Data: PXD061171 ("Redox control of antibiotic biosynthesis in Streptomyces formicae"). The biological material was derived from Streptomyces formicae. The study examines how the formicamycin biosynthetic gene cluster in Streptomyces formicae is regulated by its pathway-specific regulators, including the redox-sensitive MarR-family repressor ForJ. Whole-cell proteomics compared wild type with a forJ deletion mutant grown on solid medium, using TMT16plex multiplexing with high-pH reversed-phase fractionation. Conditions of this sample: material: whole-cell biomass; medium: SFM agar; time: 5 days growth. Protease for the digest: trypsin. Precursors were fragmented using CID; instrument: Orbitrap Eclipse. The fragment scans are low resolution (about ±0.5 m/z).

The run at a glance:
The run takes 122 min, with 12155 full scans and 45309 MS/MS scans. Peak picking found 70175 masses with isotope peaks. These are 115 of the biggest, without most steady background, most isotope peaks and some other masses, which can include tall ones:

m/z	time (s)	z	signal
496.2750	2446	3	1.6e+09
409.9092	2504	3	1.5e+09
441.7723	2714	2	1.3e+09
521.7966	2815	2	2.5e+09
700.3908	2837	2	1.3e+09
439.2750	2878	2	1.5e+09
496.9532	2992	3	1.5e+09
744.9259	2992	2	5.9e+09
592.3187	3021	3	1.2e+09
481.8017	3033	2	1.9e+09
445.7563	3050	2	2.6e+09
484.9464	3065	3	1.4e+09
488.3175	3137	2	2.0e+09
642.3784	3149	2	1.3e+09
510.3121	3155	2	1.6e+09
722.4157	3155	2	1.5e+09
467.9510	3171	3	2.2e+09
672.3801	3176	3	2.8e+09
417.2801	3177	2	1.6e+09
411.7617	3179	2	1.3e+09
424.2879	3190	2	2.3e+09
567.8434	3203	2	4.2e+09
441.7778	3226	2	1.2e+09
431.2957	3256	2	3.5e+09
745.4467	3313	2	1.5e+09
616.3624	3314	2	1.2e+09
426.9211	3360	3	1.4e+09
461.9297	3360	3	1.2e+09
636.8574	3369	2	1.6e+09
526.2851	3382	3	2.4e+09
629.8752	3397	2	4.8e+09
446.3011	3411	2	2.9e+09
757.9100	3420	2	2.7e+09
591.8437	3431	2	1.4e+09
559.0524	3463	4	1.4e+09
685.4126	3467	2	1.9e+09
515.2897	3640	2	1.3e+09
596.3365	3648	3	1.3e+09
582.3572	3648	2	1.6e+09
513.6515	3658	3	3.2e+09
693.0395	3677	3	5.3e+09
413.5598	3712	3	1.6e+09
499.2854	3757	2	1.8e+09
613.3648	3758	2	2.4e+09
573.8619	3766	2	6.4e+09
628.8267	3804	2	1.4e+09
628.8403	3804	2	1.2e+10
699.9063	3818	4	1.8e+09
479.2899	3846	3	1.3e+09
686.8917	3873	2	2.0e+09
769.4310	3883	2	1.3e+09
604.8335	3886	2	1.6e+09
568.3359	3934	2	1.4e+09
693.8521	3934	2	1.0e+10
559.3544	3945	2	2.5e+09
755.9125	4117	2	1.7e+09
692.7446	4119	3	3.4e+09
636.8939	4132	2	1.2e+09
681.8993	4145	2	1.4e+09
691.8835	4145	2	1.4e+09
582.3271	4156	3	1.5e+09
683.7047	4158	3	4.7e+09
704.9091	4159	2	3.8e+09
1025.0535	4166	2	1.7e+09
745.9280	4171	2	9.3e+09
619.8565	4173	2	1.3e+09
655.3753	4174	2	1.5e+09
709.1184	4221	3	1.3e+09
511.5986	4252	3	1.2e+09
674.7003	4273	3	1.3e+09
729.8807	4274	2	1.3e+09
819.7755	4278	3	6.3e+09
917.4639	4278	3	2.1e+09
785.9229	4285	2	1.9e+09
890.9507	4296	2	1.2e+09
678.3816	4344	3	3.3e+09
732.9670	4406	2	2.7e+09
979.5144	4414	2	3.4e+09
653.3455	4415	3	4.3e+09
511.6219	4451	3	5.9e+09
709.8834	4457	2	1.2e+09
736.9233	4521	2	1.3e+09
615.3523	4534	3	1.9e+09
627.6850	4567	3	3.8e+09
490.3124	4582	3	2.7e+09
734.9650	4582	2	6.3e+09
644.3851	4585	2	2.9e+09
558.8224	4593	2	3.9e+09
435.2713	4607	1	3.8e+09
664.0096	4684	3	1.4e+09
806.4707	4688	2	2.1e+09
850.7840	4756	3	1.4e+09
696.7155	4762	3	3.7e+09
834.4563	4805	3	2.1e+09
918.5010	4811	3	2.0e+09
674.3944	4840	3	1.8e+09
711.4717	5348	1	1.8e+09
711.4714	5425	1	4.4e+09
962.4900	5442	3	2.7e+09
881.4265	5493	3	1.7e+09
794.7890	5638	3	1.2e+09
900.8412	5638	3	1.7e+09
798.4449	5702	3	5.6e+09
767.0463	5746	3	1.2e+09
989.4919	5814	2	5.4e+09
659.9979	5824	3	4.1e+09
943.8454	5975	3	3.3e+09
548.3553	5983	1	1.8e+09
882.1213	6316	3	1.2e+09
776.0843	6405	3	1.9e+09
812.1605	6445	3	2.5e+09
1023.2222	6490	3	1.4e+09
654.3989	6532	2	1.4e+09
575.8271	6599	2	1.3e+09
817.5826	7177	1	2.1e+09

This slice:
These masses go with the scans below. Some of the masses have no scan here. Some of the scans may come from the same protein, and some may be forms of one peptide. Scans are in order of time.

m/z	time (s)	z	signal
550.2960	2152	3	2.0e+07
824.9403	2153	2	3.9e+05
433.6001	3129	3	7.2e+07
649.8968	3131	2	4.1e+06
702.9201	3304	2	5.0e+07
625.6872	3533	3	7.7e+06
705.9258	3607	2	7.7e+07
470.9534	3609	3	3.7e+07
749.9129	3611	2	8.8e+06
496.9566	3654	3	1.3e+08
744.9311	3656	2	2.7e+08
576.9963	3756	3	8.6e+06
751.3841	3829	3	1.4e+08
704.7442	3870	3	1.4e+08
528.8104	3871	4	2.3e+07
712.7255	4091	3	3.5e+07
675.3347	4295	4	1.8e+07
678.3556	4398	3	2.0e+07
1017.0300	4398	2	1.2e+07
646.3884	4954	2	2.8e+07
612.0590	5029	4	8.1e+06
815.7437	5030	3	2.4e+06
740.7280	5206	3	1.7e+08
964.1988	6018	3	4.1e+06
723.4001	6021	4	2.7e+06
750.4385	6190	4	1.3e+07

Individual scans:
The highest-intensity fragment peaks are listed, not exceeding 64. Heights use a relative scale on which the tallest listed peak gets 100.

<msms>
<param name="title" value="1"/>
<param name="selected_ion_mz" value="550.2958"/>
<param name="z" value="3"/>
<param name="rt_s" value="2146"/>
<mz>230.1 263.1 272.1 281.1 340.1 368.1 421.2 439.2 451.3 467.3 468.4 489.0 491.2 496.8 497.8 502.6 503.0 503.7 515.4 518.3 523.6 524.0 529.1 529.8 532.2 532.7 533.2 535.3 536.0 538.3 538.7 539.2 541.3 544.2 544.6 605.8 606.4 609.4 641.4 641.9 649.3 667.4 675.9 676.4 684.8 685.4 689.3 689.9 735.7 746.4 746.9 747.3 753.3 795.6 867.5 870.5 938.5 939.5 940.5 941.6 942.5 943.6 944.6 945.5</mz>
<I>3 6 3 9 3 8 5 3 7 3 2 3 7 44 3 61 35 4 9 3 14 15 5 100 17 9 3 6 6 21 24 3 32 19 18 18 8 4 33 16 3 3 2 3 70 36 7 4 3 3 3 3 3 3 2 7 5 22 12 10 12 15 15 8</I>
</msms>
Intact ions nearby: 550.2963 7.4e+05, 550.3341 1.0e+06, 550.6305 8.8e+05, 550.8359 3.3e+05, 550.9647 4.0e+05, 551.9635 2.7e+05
Best candidate: [Acetyl]-THSANYTQK[TMTpro]PR
Chance of being right: 0.99
Competing matches: none found
From: Putative small membrane protein (KY5_3726, A0A291QB96)
Ions assigned: b2-H2O = 263.1, y2 = 272.1, b2 = 281.1, a3 = 340.1, b3 = 368.1, b4-H2O = 421.2, b4 = 439.2, y5^2 = 467.3, y10^3 = 502.6, prec-H2O^3 = 544.6, y7^2 = 605.8, y8^2 = 641.4, y9^2 = 684.8, b9^2 = 689.3

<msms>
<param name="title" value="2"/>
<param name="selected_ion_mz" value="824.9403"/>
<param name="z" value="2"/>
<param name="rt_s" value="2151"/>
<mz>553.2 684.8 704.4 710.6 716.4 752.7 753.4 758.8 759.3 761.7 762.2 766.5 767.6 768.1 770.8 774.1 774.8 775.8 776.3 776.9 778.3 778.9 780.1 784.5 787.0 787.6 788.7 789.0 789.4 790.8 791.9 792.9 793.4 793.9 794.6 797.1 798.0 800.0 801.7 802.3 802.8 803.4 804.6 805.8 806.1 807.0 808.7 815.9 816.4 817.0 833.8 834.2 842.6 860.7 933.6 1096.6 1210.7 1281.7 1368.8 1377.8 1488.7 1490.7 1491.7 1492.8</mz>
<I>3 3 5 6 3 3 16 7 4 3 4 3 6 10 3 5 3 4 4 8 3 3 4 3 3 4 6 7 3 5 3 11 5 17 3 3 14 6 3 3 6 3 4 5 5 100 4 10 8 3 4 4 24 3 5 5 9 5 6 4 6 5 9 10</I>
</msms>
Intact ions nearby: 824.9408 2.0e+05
Best candidate: [Acetyl]-THSANYTQK[TMTpro]PR
Chance of being right: 0.99
Competing matches: none found
From: Putative small membrane protein (KY5_3726, A0A291QB96)
Ions assigned: b5 = 553.2, y3 = 704.4, b6 = 716.4, y10^2 = 753.4, prec-H2O^2 = 815.9, y5 = 933.6, y6 = 1096.6, y7 = 1210.7, y8 = 1281.7, y9 = 1368.8, b9 = 1377.8, y10-NH3 = 1488.7

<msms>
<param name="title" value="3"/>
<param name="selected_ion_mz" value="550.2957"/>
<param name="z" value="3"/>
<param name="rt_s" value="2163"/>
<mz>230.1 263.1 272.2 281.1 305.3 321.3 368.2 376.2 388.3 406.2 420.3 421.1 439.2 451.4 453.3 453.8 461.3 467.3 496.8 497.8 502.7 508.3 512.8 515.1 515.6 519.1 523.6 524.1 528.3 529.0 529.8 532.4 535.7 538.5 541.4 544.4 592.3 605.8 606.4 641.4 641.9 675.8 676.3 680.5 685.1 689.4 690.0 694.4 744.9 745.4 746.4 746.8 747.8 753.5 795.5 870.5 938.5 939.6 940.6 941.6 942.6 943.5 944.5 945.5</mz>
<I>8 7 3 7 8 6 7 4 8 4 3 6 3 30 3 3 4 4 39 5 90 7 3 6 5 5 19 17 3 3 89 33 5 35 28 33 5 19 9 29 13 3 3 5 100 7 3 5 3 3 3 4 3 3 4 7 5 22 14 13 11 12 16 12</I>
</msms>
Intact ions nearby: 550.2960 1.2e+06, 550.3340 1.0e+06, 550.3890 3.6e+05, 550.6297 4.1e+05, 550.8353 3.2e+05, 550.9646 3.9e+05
Same precursor as scan 1 and at about the same time. Shared peaks include scan 1's b4, b9^2, y2, y5^2, y7^2, y8^2, y9^2 and y10^3.
Best candidate: [Acetyl]-THSANYTQK[TMTpro]PR
Chance of being right: 0.99
Competing matches: none found
From: Putative small membrane protein (KY5_3726, A0A291QB96)
Ions assigned: b2-H2O = 263.1, y2 = 272.2, b2 = 281.1, b3 = 368.2, b4 = 439.2, y5^2 = 467.3, y10^3 = 502.7, prec-H2O^3 = 544.4, y7^2 = 605.8, y8^2 = 641.4, y9^2 = 685.1, b9^2 = 689.4, y10^2 = 753.5

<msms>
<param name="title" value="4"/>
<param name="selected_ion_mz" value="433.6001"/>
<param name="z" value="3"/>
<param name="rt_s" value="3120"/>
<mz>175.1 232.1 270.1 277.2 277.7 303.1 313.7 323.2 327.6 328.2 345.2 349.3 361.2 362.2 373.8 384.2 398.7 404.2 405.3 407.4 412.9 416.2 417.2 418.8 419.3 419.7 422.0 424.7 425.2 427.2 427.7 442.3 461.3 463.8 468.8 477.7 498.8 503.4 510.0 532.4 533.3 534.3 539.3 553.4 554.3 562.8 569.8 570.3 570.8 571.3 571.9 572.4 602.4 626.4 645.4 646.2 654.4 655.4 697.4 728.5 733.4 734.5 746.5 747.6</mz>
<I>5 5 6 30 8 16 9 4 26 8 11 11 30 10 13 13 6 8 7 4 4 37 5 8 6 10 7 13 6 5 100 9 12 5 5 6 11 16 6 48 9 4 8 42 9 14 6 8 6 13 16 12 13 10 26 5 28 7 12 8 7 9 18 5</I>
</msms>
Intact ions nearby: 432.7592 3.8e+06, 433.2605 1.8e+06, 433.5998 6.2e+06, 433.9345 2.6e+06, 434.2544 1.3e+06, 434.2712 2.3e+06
Best candidate: [TMTpro]-GVALTHLQR
Chance of being right: 0.99
Competing matches: none found
From: Putative small membrane protein (KY5_3726, A0A291QB96)
Ions assigned: y1 = 175.1, y4^2 = 277.2, y2 = 303.1, b4^2 = 323.2, y5^2 = 327.6, b5^2 = 373.8, y6^2 = 384.2, y3 = 416.2, y3+i = 417.2, y7^2 = 419.7, prec-H2O^3 = 427.7, b6^2 = 442.3, b2 = 461.3, b7^2 = 498.8, b3 = 532.4, b3+i = 533.3, y4 = 553.4, y4+i = 554.3, b8^2 = 562.8, b4 = 645.4, b4+i = 646.2, y5 = 654.4, y5+i = 655.4, b5-H2O = 728.5, b5 = 746.5, b5+i = 747.6

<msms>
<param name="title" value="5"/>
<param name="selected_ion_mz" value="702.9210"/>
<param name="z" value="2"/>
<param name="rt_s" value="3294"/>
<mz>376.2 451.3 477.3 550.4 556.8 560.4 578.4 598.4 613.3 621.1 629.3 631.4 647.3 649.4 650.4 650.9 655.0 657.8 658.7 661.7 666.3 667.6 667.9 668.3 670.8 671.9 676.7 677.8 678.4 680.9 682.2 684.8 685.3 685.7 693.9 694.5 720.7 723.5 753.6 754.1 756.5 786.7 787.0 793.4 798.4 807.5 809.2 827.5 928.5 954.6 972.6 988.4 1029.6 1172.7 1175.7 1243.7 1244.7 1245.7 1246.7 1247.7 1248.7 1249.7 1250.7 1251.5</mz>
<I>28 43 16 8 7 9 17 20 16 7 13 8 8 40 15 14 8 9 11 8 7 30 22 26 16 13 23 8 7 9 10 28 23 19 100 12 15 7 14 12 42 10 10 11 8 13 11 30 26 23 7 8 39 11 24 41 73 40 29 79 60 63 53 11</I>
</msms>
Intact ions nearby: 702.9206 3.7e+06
Best candidate: [TMTpro]-ATTAGTFK[TMTpro]
Chance of being right: 0.99
Competing matches: none found
From: Cholesterol esterase (KY5_5546, A0A291QGF0)
Ions assigned: b1 = 376.2, y1 = 451.3, b2 = 477.3, a3 = 550.4, b3-H2O = 560.4, b3 = 578.4, y2 = 598.4, b4-H2O = 631.4, b4 = 649.4, b4+i = 650.4, a5 = 678.4, prec-H2O^2 = 693.9, y4 = 756.5, b6 = 807.5, y5 = 827.5, y6 = 928.5, b7 = 954.6, y7 = 1029.6

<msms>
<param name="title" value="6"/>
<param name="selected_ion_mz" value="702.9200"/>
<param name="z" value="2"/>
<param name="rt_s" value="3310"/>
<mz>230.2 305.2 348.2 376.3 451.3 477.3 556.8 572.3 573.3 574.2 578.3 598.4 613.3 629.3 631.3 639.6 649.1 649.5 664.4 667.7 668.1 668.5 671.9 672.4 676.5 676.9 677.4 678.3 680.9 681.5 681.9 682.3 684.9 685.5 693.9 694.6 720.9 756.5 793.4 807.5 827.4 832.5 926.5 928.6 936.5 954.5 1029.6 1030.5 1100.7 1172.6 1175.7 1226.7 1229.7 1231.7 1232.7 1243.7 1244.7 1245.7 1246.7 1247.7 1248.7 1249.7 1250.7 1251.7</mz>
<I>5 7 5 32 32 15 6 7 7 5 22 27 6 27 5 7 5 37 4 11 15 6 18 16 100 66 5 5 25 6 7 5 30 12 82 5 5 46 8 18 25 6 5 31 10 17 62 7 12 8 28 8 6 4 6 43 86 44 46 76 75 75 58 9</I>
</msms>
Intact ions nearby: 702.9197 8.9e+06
Same precursor as scan 5 and at about the same time. The peaks in common include that scan's b6, b7, y1, y2, y4, y5, y6 and y7.
Best candidate: [TMTpro]-ATTAGTFK[TMTpro]
Chance of being right: 0.99
Competing matches: none found
From: Cholesterol esterase (KY5_5546, A0A291QGF0)
Ions assigned: a1 = 348.2, b1 = 376.3, y1 = 451.3, b2 = 477.3, b3 = 578.3, y2 = 598.4, b4-H2O = 631.3, b4 = 649.5, y3-H2O = 681.5, prec-H2O^2 = 693.9, y4 = 756.5, b6 = 807.5, y5 = 827.4, a7 = 926.5, y6 = 928.6, b7-H2O = 936.5, b7 = 954.5, y7 = 1029.6, y7+i = 1030.5

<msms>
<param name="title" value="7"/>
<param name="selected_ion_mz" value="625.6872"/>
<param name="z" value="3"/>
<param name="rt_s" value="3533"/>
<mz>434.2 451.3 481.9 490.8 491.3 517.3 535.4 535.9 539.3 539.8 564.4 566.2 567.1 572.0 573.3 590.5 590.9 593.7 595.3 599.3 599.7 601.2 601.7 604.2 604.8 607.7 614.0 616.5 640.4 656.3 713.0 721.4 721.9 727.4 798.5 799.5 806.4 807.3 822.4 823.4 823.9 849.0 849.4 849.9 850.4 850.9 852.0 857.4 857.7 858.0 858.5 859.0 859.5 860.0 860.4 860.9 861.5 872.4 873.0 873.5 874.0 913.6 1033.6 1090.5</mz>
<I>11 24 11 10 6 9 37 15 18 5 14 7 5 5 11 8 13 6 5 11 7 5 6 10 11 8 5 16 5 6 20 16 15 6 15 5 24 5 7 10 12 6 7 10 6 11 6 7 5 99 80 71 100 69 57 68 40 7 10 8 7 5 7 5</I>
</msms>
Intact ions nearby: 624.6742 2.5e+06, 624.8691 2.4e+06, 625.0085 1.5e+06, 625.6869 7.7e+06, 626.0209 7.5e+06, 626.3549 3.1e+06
Best candidate: [TMTpro]-EGLSDRDAYLK[TMTpro]
Chance of being right: 0.99
Competing matches: none found
From: Terpene synthase (KY5_0684, A0A291Q279)
Ions assigned: b1 = 434.2, y1 = 451.3, b6^2 = 481.9, b2 = 491.3, y6^2 = 535.4, b7^2 = 539.3, y2 = 564.4, b9^2 = 656.3, b10^2 = 713.0, y10^2 = 721.4, y3 = 727.4, y4 = 798.5, y4+i = 799.5, b5 = 806.4, b5+i = 807.3, y5 = 913.6

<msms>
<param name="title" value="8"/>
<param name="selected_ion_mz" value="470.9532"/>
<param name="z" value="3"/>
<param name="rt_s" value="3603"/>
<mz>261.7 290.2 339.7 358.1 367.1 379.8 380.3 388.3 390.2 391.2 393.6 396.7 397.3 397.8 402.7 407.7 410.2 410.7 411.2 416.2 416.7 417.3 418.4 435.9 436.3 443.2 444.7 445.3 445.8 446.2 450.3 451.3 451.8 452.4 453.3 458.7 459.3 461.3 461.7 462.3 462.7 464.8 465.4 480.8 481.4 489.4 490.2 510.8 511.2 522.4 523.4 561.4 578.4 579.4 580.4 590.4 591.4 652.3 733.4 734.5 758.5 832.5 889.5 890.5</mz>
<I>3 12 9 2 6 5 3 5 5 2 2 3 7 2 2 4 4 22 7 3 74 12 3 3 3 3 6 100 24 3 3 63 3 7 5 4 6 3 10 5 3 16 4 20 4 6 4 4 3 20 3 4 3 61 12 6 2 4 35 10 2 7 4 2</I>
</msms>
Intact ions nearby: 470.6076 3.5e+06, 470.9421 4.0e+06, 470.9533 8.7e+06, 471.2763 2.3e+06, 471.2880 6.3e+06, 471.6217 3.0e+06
Best candidate: [TMTpro]-IADEVGAK[TMTpro]
Chance of being right: 0.99
Competing matches: none found
From: Serine hydroxymethyltransferase (glyA, A0A291QG22)
Ions assigned: y3^2 = 290.2, y4^2 = 339.7, b5^2 = 416.7, b6^2 = 445.3, y1 = 451.3, y6^2 = 461.7, b7^2 = 480.8, b2 = 489.4, y2 = 522.4, y2+i = 523.4, y3-H2O = 561.4, y3 = 579.4, y3+i = 580.4, b4 = 733.4, b4+i = 734.5, b5 = 832.5, b6 = 889.5, b6+i = 890.5

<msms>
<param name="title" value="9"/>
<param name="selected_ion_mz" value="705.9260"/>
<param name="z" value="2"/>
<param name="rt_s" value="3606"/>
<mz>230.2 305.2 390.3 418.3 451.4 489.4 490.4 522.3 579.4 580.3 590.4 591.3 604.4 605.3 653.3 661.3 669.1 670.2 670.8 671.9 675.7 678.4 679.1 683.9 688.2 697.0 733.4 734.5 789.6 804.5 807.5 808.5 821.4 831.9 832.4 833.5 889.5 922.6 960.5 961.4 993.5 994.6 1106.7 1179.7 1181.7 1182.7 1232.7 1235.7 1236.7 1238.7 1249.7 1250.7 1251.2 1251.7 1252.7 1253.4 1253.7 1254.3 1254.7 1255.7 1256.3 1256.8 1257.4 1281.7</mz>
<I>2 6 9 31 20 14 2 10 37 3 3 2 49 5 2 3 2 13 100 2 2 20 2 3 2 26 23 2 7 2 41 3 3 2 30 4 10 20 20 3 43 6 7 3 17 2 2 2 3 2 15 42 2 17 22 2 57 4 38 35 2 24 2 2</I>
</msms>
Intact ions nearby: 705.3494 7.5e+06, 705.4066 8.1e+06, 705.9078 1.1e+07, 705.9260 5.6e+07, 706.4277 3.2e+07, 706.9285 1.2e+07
Same neutral mass as scan 8, at another charge and at about the same time. Shared peaks include that scan's b2, b4, b5, b6, y1, y2 and y3.
Best candidate: [TMTpro]-IADEVGAK[TMTpro]
Chance of being right: 0.99
Competing matches: none found
From: Serine hydroxymethyltransferase (glyA, A0A291QG22)
Ions assigned: a1 = 390.3, b1 = 418.3, y1 = 451.4, b2 = 489.4, b2+i = 490.4, y2 = 522.3, y3 = 579.4, y3+i = 580.3, b3 = 604.4, b3+i = 605.3, y4 = 678.4, prec-H2O^2 = 697.0, b4 = 733.4, b4+i = 734.5, y5-H2O = 789.6, a5 = 804.5, y5 = 807.5, y5+i = 808.5, b5 = 832.4, b5+i = 833.5, b6 = 889.5, y6 = 922.6, b7 = 960.5, b7+i = 961.4, y7 = 993.5, y7+i = 994.6

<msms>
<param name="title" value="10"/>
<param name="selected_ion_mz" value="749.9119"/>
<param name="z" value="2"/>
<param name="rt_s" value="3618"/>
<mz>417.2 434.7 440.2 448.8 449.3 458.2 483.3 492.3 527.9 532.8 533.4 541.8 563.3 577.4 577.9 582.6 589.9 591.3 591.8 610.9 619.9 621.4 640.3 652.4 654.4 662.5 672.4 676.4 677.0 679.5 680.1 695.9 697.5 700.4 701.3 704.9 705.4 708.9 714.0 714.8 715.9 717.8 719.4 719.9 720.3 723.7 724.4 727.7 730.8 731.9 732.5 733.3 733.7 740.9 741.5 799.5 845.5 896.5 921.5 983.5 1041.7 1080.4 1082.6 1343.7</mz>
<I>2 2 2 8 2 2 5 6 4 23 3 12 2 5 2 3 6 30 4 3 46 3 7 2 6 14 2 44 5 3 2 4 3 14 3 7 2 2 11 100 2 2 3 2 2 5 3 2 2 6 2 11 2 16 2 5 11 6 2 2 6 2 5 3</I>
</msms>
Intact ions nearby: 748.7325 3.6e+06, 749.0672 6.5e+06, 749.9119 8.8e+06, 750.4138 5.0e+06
Best candidate: [TMTpro]-SGNHPVSVVGIE
Chance of being right: 0.99
Competing matches: none found
From: Cholesterol esterase (KY5_5546, A0A291QGF0)
Ions assigned: y4 = 417.2, b6^2 = 448.8, b2 = 449.3, b8-H2O^2 = 532.8, b8^2 = 541.8, b3 = 563.3, b9^2 = 591.3, b10^2 = 619.9, b11^2 = 676.4, b4 = 700.4, b4+i = 701.3, prec-H2O^2 = 740.9, y8 = 799.5, b6 = 896.5, b8 = 1082.6

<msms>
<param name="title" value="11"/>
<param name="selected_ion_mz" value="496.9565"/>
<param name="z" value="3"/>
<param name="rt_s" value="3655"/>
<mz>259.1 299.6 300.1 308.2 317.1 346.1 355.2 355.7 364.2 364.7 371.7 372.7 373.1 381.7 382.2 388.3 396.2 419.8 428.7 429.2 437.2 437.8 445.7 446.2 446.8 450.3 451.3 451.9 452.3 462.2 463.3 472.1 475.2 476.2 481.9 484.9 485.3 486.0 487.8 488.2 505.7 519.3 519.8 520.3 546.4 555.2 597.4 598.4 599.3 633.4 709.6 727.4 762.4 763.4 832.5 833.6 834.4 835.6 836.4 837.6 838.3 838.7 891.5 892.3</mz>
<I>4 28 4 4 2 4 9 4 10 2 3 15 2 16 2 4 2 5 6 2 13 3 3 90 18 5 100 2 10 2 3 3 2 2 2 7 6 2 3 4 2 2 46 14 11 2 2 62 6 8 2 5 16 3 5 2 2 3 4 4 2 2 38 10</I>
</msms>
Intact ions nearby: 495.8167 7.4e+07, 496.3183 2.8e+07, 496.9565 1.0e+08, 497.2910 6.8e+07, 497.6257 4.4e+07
Best candidate: [TMTpro]-VAASEEFK[TMTpro]
Chance of being right: 0.99
Competing matches: none found
From: Serine hydroxymethyltransferase (glyA, A0A291QG22)
Ions assigned: y2^2 = 299.6, y3^2 = 364.2, b5-H2O^2 = 372.7, b5^2 = 381.7, y4^2 = 428.7, b6-H2O^2 = 437.2, b6^2 = 446.2, y1 = 451.3, b7^2 = 519.8, b3 = 546.4, y2 = 598.4, y2+i = 599.3, b4 = 633.4, y3 = 727.4, b5 = 762.4, b5+i = 763.4, b6 = 891.5, b6+i = 892.3

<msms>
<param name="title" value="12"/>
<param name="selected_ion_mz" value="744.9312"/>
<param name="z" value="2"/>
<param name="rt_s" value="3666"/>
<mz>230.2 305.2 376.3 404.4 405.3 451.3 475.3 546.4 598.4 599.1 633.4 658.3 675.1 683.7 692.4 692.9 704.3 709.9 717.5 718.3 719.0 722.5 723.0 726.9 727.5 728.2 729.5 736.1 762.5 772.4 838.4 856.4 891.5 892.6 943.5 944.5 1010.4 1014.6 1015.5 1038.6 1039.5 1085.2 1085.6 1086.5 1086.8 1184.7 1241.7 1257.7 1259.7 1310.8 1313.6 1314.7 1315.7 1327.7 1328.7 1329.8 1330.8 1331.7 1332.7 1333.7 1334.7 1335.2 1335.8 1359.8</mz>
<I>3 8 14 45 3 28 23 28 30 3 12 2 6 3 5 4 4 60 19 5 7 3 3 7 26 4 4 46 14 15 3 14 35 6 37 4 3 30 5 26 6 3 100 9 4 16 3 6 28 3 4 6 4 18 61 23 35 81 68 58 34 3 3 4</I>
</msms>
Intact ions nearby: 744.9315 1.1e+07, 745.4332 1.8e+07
The same neutral mass as scan 11, in a different charge state and at about the same time. Recurring here: that scan's b3, b4, b5, b6, y1, y2 and y3.
Best candidate: [TMTpro]-VAASEEFK[TMTpro]
Chance of being right: 0.99
Competing matches: none found
From: Serine hydroxymethyltransferase (glyA, A0A291QG22)
Ions assigned: a1 = 376.3, b1 = 404.4, b1+i = 405.3, y1 = 451.3, b2 = 475.3, b3 = 546.4, y2 = 598.4, b4 = 633.4, y3 = 727.5, prec-H2O^2 = 736.1, b5 = 762.5, y4-H2O = 838.4, y4 = 856.4, b6 = 891.5, b6+i = 892.6, y5 = 943.5, y5+i = 944.5, y6 = 1014.6, y6+i = 1015.5, b7 = 1038.6, b7+i = 1039.5, y7 = 1085.6, y7+i = 1086.5

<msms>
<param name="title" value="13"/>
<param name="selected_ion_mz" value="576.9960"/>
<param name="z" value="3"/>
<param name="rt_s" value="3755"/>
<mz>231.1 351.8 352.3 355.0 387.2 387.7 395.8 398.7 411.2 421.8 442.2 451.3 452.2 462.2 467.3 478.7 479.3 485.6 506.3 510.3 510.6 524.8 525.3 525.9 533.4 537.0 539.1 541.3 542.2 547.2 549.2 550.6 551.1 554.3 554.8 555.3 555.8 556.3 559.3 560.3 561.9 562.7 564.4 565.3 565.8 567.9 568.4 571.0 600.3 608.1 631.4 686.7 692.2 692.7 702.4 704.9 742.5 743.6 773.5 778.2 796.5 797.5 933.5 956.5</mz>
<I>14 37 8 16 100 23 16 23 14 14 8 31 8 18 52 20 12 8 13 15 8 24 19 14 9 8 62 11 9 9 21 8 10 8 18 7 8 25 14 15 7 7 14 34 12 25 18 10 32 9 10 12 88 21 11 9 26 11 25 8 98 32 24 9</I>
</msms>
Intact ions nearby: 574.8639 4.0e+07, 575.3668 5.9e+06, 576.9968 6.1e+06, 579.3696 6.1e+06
Best candidate: [TMTpro]-AALAAAC[Carbamidomethyl]PVPTVQR
Chance of being right: 0.85
Competing matches: other (confidence 0.15)
From: Terpene synthase (KY5_0684, A0A291Q279)
Ions assigned: b5^2 = 351.8, y7^2 = 398.7, b7^2 = 467.3, y8^2 = 478.7, b3 = 560.3, b9^2 = 565.3, y5 = 600.3, b4 = 631.4, b5 = 702.4, b6 = 773.5, b13^2 = 778.2, y7 = 796.5, y7+i = 797.5, b7 = 933.5, y8 = 956.5

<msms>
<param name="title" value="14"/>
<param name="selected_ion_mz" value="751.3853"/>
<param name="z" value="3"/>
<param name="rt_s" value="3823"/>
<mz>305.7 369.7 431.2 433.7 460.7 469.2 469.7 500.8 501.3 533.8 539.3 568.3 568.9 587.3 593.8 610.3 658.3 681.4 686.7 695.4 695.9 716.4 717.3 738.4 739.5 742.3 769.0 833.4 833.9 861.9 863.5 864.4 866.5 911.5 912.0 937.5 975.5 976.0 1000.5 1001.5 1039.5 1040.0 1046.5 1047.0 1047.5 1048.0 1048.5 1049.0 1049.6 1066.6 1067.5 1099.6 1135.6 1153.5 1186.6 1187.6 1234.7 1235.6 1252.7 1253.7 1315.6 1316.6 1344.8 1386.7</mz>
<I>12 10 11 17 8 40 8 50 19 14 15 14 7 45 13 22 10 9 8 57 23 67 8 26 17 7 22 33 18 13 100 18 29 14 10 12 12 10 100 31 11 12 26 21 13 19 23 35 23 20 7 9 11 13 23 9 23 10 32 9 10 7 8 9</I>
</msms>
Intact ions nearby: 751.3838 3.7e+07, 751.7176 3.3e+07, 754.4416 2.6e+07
Best candidate: [TMTpro]-SFAQQAESVHFEGVQQR
Chance of being right: 0.99
Competing matches: none found
From: Cholesterol esterase (KY5_5546, A0A291QGF0)
Ions assigned: y3 = 431.2, b6^2 = 469.2, y8^2 = 500.8, b2 = 539.3, b8-H2O^2 = 568.3, y5 = 587.3, y10^2 = 593.8, b3 = 610.3, y11^2 = 658.3, b10^2 = 695.4, y6 = 716.4, y6+i = 717.3, b4 = 738.4, b11^2 = 769.0, b12^2 = 833.4, b13^2 = 861.9, y7 = 863.5, y7+i = 864.4, b5 = 866.5, b14^2 = 911.5, b6 = 937.5, b15^2 = 975.5, y8 = 1000.5, y8+i = 1001.5, b16^2 = 1039.5, b7-H2O = 1048.5, b7-NH3 = 1049.6, b7 = 1066.6, b7+i = 1067.5, y9 = 1099.6, b8-H2O = 1135.6, b8 = 1153.5, y10 = 1186.6, y10+i = 1187.6, b9-H2O = 1234.7, b9-H2O+i = 1235.6, b9 = 1252.7, b9+i = 1253.7, y11 = 1315.6, y11+i = 1316.6, y12 = 1386.7

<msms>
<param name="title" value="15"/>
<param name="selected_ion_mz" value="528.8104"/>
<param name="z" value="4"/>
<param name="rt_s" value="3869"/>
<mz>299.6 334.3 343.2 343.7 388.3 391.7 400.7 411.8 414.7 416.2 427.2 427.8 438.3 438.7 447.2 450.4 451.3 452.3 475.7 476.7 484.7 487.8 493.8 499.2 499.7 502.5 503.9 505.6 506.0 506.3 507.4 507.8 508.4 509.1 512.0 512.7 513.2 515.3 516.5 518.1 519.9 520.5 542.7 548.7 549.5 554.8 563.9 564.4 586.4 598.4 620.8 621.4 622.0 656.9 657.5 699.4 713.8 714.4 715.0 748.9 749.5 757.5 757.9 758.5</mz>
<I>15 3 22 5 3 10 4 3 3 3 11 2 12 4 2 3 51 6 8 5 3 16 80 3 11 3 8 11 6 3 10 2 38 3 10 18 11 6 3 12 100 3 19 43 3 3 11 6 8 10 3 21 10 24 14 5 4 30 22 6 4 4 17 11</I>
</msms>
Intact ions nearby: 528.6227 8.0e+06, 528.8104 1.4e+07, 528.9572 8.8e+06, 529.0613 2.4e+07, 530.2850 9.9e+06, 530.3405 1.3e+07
Best candidate: [TMTpro]-K[TMTpro]LYIDADSM[Oxidation]K[TMTpro]
Chance of being right: 0.99
Competing matches: none found
From: Cholesterol esterase (KY5_5546, A0A291QGF0)
Ions assigned: y2^2 = 299.6, y3^2 = 343.2, y1 = 451.3, y1+i = 452.3, y6^2 = 493.8, b3^2 = 507.4, b4^2 = 563.9, y2 = 598.4, b5^2 = 621.4, b6^2 = 656.9, b7^2 = 714.4, b8^2 = 757.9

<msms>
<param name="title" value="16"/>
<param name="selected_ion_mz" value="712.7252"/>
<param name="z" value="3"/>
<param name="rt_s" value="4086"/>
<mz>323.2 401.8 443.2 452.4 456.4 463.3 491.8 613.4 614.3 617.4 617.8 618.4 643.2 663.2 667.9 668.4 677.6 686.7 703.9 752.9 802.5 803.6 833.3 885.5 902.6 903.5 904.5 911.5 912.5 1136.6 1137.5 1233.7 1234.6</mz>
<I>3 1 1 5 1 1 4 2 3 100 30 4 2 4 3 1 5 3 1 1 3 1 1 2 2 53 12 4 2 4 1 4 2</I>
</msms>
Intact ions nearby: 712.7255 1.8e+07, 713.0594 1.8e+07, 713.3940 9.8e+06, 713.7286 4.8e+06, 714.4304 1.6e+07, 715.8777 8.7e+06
Best candidate: [TMTpro]-SAPELTPPQPSLPEAAAR
Chance of being right: 0.90
Competing matches: none found
From: Terpene synthase (KY5_0684, A0A291Q279)
Ions assigned: b6^2 = 452.4, b2 = 463.3, b9^2 = 613.4, y6 = 614.3, y12^2 = 617.4, y13^2 = 667.9, b5 = 802.5, b5+i = 803.6, b6 = 903.5, b6+i = 904.5, y9 = 911.5, y9+i = 912.5, y11 = 1136.6, y11+i = 1137.5, y12 = 1233.7, y12+i = 1234.6

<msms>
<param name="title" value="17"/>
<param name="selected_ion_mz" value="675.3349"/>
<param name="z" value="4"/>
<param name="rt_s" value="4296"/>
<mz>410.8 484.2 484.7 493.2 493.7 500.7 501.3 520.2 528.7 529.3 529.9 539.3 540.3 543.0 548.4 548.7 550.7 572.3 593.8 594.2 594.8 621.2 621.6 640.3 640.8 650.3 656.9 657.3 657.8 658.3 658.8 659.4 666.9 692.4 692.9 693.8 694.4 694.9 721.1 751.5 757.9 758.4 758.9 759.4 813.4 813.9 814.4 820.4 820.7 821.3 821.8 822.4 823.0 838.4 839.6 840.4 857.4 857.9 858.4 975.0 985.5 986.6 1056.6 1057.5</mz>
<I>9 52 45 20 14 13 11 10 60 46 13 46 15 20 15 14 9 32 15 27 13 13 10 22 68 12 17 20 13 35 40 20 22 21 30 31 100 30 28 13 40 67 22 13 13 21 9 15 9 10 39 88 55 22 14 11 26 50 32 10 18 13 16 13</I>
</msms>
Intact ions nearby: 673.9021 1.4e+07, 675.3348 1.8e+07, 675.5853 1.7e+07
Relative to scan 14, this peptide measures about 446.18 Da heavier. The peaks in common include scan 14's y10^2 and y11^2. Shifted by that mass, divided by the ion's charge: that scan's b2 to 985.5 (b6 here), b6^2 to 692.4 (b10^2 here).
Best candidate: [TMTpro]-YAPDSFAQQAESVHFEGVQQR
Chance of being right: 0.99
Competing matches: none found
From: Cholesterol esterase (KY5_5546, A0A291QGF0)
Ions assigned: b2 = 539.3, b2+i = 540.3, y15^3 = 572.3, y10^2 = 593.8, y11^2 = 658.3, b10^2 = 692.4, y12^2 = 693.8, b4 = 751.5, y13^2 = 757.9, b5-H2O = 820.4, y14^2 = 821.8, b5 = 838.4, b5+i = 839.6, y15^2 = 857.9, b6 = 985.5, b6+i = 986.6, b7 or b16^2 = 1056.6

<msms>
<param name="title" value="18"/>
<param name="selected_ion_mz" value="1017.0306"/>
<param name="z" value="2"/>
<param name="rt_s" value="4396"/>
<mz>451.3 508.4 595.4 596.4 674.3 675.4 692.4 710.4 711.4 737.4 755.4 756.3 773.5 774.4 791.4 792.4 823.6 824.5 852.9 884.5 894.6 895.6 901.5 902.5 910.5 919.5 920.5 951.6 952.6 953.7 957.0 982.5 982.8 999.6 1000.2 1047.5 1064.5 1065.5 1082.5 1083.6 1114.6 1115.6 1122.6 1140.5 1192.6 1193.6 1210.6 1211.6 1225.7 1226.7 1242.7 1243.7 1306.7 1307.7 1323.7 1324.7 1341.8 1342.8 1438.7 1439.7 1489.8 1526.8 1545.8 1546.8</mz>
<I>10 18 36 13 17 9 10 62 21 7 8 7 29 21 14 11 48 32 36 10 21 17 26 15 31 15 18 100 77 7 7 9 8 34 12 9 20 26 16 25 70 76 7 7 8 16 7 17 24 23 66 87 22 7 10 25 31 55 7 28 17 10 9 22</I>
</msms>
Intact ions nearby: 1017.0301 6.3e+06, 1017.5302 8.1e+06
Best candidate: TLDGTGFVQYGALDSGK[TMTpro]
Chance of being right: 0.99
Competing matches: none found
From: Cholesterol esterase (KY5_5546, A0A291QGF0)
Ions assigned: y1 = 451.3, y2 = 508.4, y3 = 595.4, y3+i = 596.4, b7-H2O = 674.3, b7-H2O+i = 675.4, b7 = 692.4, y4 = 710.4, y4+i = 711.4, y12^2 or b8-H2O = 773.5, b8 = 791.4, y5 = 823.6, y5+i = 824.5, y14^2 = 852.9, y6 = 894.6, b9-H2O = 901.5, b9 = 919.5, y7 = 951.6, y7+i = 952.6, b10-H2O = 1064.5, b10-NH3 = 1065.5, b10 = 1082.5, y8 = 1114.6, b11-NH3 = 1122.6, b12-H2O = 1192.6, b12-NH3 = 1193.6, b12 = 1210.6, y9-NH3 = 1225.7, y9-NH3+i = 1226.7, y9 = 1242.7, b13-NH3 = 1306.7, b13-NH3+i = 1307.7, b13 = 1323.7, y10 = 1341.8, b14 = 1438.7, y12 = 1545.8

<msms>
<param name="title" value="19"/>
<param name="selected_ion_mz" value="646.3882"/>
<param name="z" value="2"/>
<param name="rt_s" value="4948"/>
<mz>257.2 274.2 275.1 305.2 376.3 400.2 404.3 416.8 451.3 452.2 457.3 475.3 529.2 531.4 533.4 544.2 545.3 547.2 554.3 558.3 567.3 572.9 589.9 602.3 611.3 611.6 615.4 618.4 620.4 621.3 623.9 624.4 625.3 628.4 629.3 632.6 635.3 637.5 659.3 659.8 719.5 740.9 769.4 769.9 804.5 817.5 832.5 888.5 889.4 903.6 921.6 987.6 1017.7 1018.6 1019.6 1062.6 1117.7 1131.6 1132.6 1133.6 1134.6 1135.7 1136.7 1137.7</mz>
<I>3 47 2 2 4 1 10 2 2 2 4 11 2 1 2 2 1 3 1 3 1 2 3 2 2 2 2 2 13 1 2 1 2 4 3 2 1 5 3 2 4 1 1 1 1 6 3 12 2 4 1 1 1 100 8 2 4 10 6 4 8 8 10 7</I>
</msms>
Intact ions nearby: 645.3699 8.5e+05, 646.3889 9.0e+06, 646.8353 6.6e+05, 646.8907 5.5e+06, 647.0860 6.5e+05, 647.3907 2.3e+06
Best candidate: [TMTpro]-VAPFLADVR
Chance of being right: 0.99
Competing matches: none found
From: Uncharacterized protein (KY5_6286, A0A291QIJ6)
Ions assigned: y2-NH3 = 257.2, y2 = 274.2, a1 = 376.3, b1 = 404.3, b2-H2O = 457.3, b2 = 475.3, prec-H2O^2 = 637.5, b4 = 719.5, y7 = 817.5, b5 = 832.5, y8 = 888.5, y8+i = 889.4, b6 = 903.6, b7 = 1018.6, b7+i = 1019.6, b8 = 1117.7

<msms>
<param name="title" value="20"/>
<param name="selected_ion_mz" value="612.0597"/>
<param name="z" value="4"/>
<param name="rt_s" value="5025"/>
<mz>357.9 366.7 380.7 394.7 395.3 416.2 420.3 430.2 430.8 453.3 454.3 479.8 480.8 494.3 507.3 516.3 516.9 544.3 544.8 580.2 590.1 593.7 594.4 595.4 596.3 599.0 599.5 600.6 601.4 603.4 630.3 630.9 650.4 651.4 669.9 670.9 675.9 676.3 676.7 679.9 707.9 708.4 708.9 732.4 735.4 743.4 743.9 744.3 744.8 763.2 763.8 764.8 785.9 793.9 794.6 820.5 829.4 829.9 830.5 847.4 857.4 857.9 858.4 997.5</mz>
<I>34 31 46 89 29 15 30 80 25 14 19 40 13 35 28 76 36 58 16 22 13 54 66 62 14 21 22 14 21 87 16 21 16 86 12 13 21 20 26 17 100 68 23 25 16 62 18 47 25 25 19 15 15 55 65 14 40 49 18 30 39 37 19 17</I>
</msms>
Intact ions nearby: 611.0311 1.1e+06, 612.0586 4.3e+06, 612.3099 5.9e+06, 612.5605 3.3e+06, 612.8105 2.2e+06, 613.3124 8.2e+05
Best candidate: [TMTpro]-DC[Carbamidomethyl]AHAVEVLDALDHTAFTR
Chance of being right: 0.99
Competing matches: none found
From: Uncharacterized protein (KY5_6286, A0A291QIJ6)
Ions assigned: b4^2 = 394.7, b1 = 420.3, b5^2 = 430.2, b6^2 = 479.8, y4 = 494.3, y9^2 = 516.3, b7^2 = 544.3, b2 = 580.2, y11^2 = 630.3, b9^2 = 650.4, b3 = 651.4, y18^3 = 676.3, y12^2 = 679.9, b10^2 = 707.9, y6 = 732.4, b11^2 = 743.4, y14^2 = 793.9, y15^2 = 829.9, y7 = 847.4, b13^2 = 857.4

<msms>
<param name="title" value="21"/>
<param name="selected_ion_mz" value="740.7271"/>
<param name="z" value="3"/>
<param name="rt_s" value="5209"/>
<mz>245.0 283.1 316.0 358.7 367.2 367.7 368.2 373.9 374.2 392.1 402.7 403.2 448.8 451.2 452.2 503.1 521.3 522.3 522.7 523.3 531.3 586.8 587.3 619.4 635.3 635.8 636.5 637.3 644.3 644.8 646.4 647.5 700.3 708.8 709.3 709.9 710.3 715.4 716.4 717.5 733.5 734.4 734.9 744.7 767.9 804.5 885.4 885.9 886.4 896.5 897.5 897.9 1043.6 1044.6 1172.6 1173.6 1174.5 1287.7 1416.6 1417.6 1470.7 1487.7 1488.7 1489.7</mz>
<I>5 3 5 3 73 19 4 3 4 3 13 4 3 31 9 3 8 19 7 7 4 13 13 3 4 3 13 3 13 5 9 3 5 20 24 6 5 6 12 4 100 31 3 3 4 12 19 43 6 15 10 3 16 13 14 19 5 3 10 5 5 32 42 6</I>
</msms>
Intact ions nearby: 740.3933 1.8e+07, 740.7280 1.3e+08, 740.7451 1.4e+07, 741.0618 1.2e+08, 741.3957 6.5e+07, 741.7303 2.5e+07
Best candidate: not identified

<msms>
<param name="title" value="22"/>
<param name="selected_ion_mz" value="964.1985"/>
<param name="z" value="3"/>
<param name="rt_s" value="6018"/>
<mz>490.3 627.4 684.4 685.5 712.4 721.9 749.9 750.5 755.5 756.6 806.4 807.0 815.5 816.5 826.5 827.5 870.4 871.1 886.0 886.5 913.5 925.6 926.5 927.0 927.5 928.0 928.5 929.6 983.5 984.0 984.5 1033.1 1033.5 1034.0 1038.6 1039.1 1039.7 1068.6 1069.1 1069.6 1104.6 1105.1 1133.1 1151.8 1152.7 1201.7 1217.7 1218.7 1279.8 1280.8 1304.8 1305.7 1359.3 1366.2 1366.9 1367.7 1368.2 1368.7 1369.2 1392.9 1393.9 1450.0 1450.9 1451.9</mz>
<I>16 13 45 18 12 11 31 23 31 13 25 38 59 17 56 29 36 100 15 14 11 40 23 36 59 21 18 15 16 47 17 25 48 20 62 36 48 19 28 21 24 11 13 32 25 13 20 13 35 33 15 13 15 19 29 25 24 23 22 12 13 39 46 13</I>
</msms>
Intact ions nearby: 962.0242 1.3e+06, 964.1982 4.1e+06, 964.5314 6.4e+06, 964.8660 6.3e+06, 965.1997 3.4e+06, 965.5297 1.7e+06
Best candidate: [TMTpro]-ANPLDLC[Carbamidomethyl]ESHGLQILVAAGPELLR
Chance of being right: 0.99
Competing matches: none found
From: Uncharacterized protein (KY5_6286, A0A291QIJ6)
Ions assigned: b2 = 490.3, y5 = 627.4, y6 = 684.4, y6+i = 685.5, b11^2 = 749.9, y7 = 755.5, y7+i = 756.6, b12^2 = 806.4, b5 = 815.5, b5+i = 816.5, y8 = 826.5, y8+i = 827.5, b13^2 = 870.4, y9 = 925.6, y9+i = 926.5, b14^2 = 927.0, b15^2 = 984.0, b16^2 = 1033.5, y10 or y19^2 = 1038.6, b17^2 = 1068.6, y11 = 1151.8, b8 = 1217.7, b8+i = 1218.7, y12 = 1279.8, y12+i = 1280.8, b9 = 1304.8, b9+i = 1305.7, y13 = 1392.9, y13+i = 1393.9, y14 = 1450.0

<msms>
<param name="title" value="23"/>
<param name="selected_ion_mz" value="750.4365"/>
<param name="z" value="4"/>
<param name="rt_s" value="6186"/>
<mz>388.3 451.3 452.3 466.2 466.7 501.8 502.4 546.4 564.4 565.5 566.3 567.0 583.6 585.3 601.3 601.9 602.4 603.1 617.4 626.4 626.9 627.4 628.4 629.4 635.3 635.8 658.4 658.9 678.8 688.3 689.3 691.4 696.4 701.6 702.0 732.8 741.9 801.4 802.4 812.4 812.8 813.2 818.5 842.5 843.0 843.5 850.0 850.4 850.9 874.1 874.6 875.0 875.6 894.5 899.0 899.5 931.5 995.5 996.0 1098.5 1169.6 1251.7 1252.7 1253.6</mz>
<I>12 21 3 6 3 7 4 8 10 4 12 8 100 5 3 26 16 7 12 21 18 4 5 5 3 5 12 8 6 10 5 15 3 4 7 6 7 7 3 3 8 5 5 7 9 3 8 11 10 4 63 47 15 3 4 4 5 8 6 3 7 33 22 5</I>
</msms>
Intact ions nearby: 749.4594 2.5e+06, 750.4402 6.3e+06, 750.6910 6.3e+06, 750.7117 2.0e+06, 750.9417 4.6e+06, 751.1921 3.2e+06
Best candidate: [TMTpro]-EVADVIAEALK[TMTpro]PGFDAEALK[TMTpro]
Chance of being right: 0.90
Competing matches: none found
From: Serine hydroxymethyltransferase (glyA, A0A291QG22)
Ions assigned: y1 = 451.3, y1+i = 452.3, y2-H2O = 546.4, y2 = 564.4, y2+i = 565.5, b8^2 = 566.3, b9^2 = 601.9, y9^2 = 626.4, y3 = 635.3, b10^2 = 658.4, a4 = 691.4, y10^2 = 843.0, b11^2 = 874.6, y11^2 = 899.0, b6 = 931.5, y9 = 1251.7, y9+i = 1252.7

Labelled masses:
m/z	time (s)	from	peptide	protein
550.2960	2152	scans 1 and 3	[Acetyl]-THSANYTQK[TMTpro]PR	Putative small membrane protein (A0A291QB96)
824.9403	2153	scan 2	[Acetyl]-THSANYTQK[TMTpro]PR	Putative small membrane protein (A0A291QB96)
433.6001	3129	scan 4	[TMTpro]-GVALTHLQR	Putative small membrane protein (A0A291QB96)
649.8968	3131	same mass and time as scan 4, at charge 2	[TMTpro]-GVALTHLQR	Putative small membrane protein (A0A291QB96)
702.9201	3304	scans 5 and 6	[TMTpro]-ATTAGTFK[TMTpro]	Cholesterol esterase (A0A291QGF0)
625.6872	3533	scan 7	[TMTpro]-EGLSDRDAYLK[TMTpro]	Terpene synthase (A0A291Q279)
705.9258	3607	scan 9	[TMTpro]-IADEVGAK[TMTpro]	glyA
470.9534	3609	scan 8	[TMTpro]-IADEVGAK[TMTpro]	glyA
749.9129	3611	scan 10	[TMTpro]-SGNHPVSVVGIE	Cholesterol esterase (A0A291QGF0)
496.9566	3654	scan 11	[TMTpro]-VAASEEFK[TMTpro]	glyA
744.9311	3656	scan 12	[TMTpro]-VAASEEFK[TMTpro]	glyA
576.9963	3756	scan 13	[TMTpro]-AALAAAC[Carbamidomethyl]PVPTVQR	Terpene synthase (A0A291Q279)
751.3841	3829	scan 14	[TMTpro]-SFAQQAESVHFEGVQQR	Cholesterol esterase (A0A291QGF0)
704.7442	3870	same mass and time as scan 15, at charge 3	[TMTpro]-K[TMTpro]LYIDADSM[Oxidation]K[TMTpro]	Cholesterol esterase (A0A291QGF0)
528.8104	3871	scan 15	[TMTpro]-K[TMTpro]LYIDADSM[Oxidation]K[TMTpro]	Cholesterol esterase (A0A291QGF0)
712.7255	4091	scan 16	[TMTpro]-SAPELTPPQPSLPEAAAR	Terpene synthase (A0A291Q279)
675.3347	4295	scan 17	[TMTpro]-YAPDSFAQQAESVHFEGVQQR	Cholesterol esterase (A0A291QGF0)
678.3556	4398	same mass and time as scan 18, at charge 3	TLDGTGFVQYGALDSGK[TMTpro]	Cholesterol esterase (A0A291QGF0)
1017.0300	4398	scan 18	TLDGTGFVQYGALDSGK[TMTpro]	Cholesterol esterase (A0A291QGF0)
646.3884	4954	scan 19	[TMTpro]-VAPFLADVR	Uncharacterized protein (A0A291QIJ6)
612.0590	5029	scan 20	[TMTpro]-DC[Carbamidomethyl]AHAVEVLDALDHTAFTR	Uncharacterized protein (A0A291QIJ6)
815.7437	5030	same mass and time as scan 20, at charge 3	[TMTpro]-DC[Carbamidomethyl]AHAVEVLDALDHTAFTR	Uncharacterized protein (A0A291QIJ6)
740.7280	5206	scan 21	unknown	-
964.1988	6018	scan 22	[TMTpro]-ANPLDLC[Carbamidomethyl]ESHGLQILVAAGPELLR	Uncharacterized protein (A0A291QIJ6)
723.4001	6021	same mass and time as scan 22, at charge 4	[TMTpro]-ANPLDLC[Carbamidomethyl]ESHGLQILVAAGPELLR	Uncharacterized protein (A0A291QIJ6)
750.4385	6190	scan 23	[TMTpro]-EVADVIAEALK[TMTpro]PGFDAEALK[TMTpro]	glyA

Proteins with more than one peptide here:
- Scans 1, 2, 3 and 4: 2 peptides of Putative small membrane protein (KY5_3726, A0A291QB96). These scans cover residues 2-12 and 90-98 of its 151 residues.
- Scans 5, 6, 10, 14, 15, 17 and 18: 6 peptides of Cholesterol esterase (KY5_5546, A0A291QGF0). These scans cover residues 54-82, 121-130, 160-180 and 183-190 of its 206 residues.
- Scans 7, 13 and 16: 3 peptides of Terpene synthase (KY5_0684, A0A291Q279). These scans cover residues 2-19, 369-379 and 396-409 of its 438 residues.
- Scans 8, 9, 11, 12 and 23: 3 peptides of Serine hydroxymethyltransferase (glyA, A0A291QG22). These scans cover residues 189-196, 276-283 and 384-403 of its 420 residues.
- Scans 19, 20 and 22: 3 peptides of Uncharacterized protein (KY5_6286, A0A291QIJ6). These scans cover residues 167-175, 466-484 and 692-715 of its 813 residues.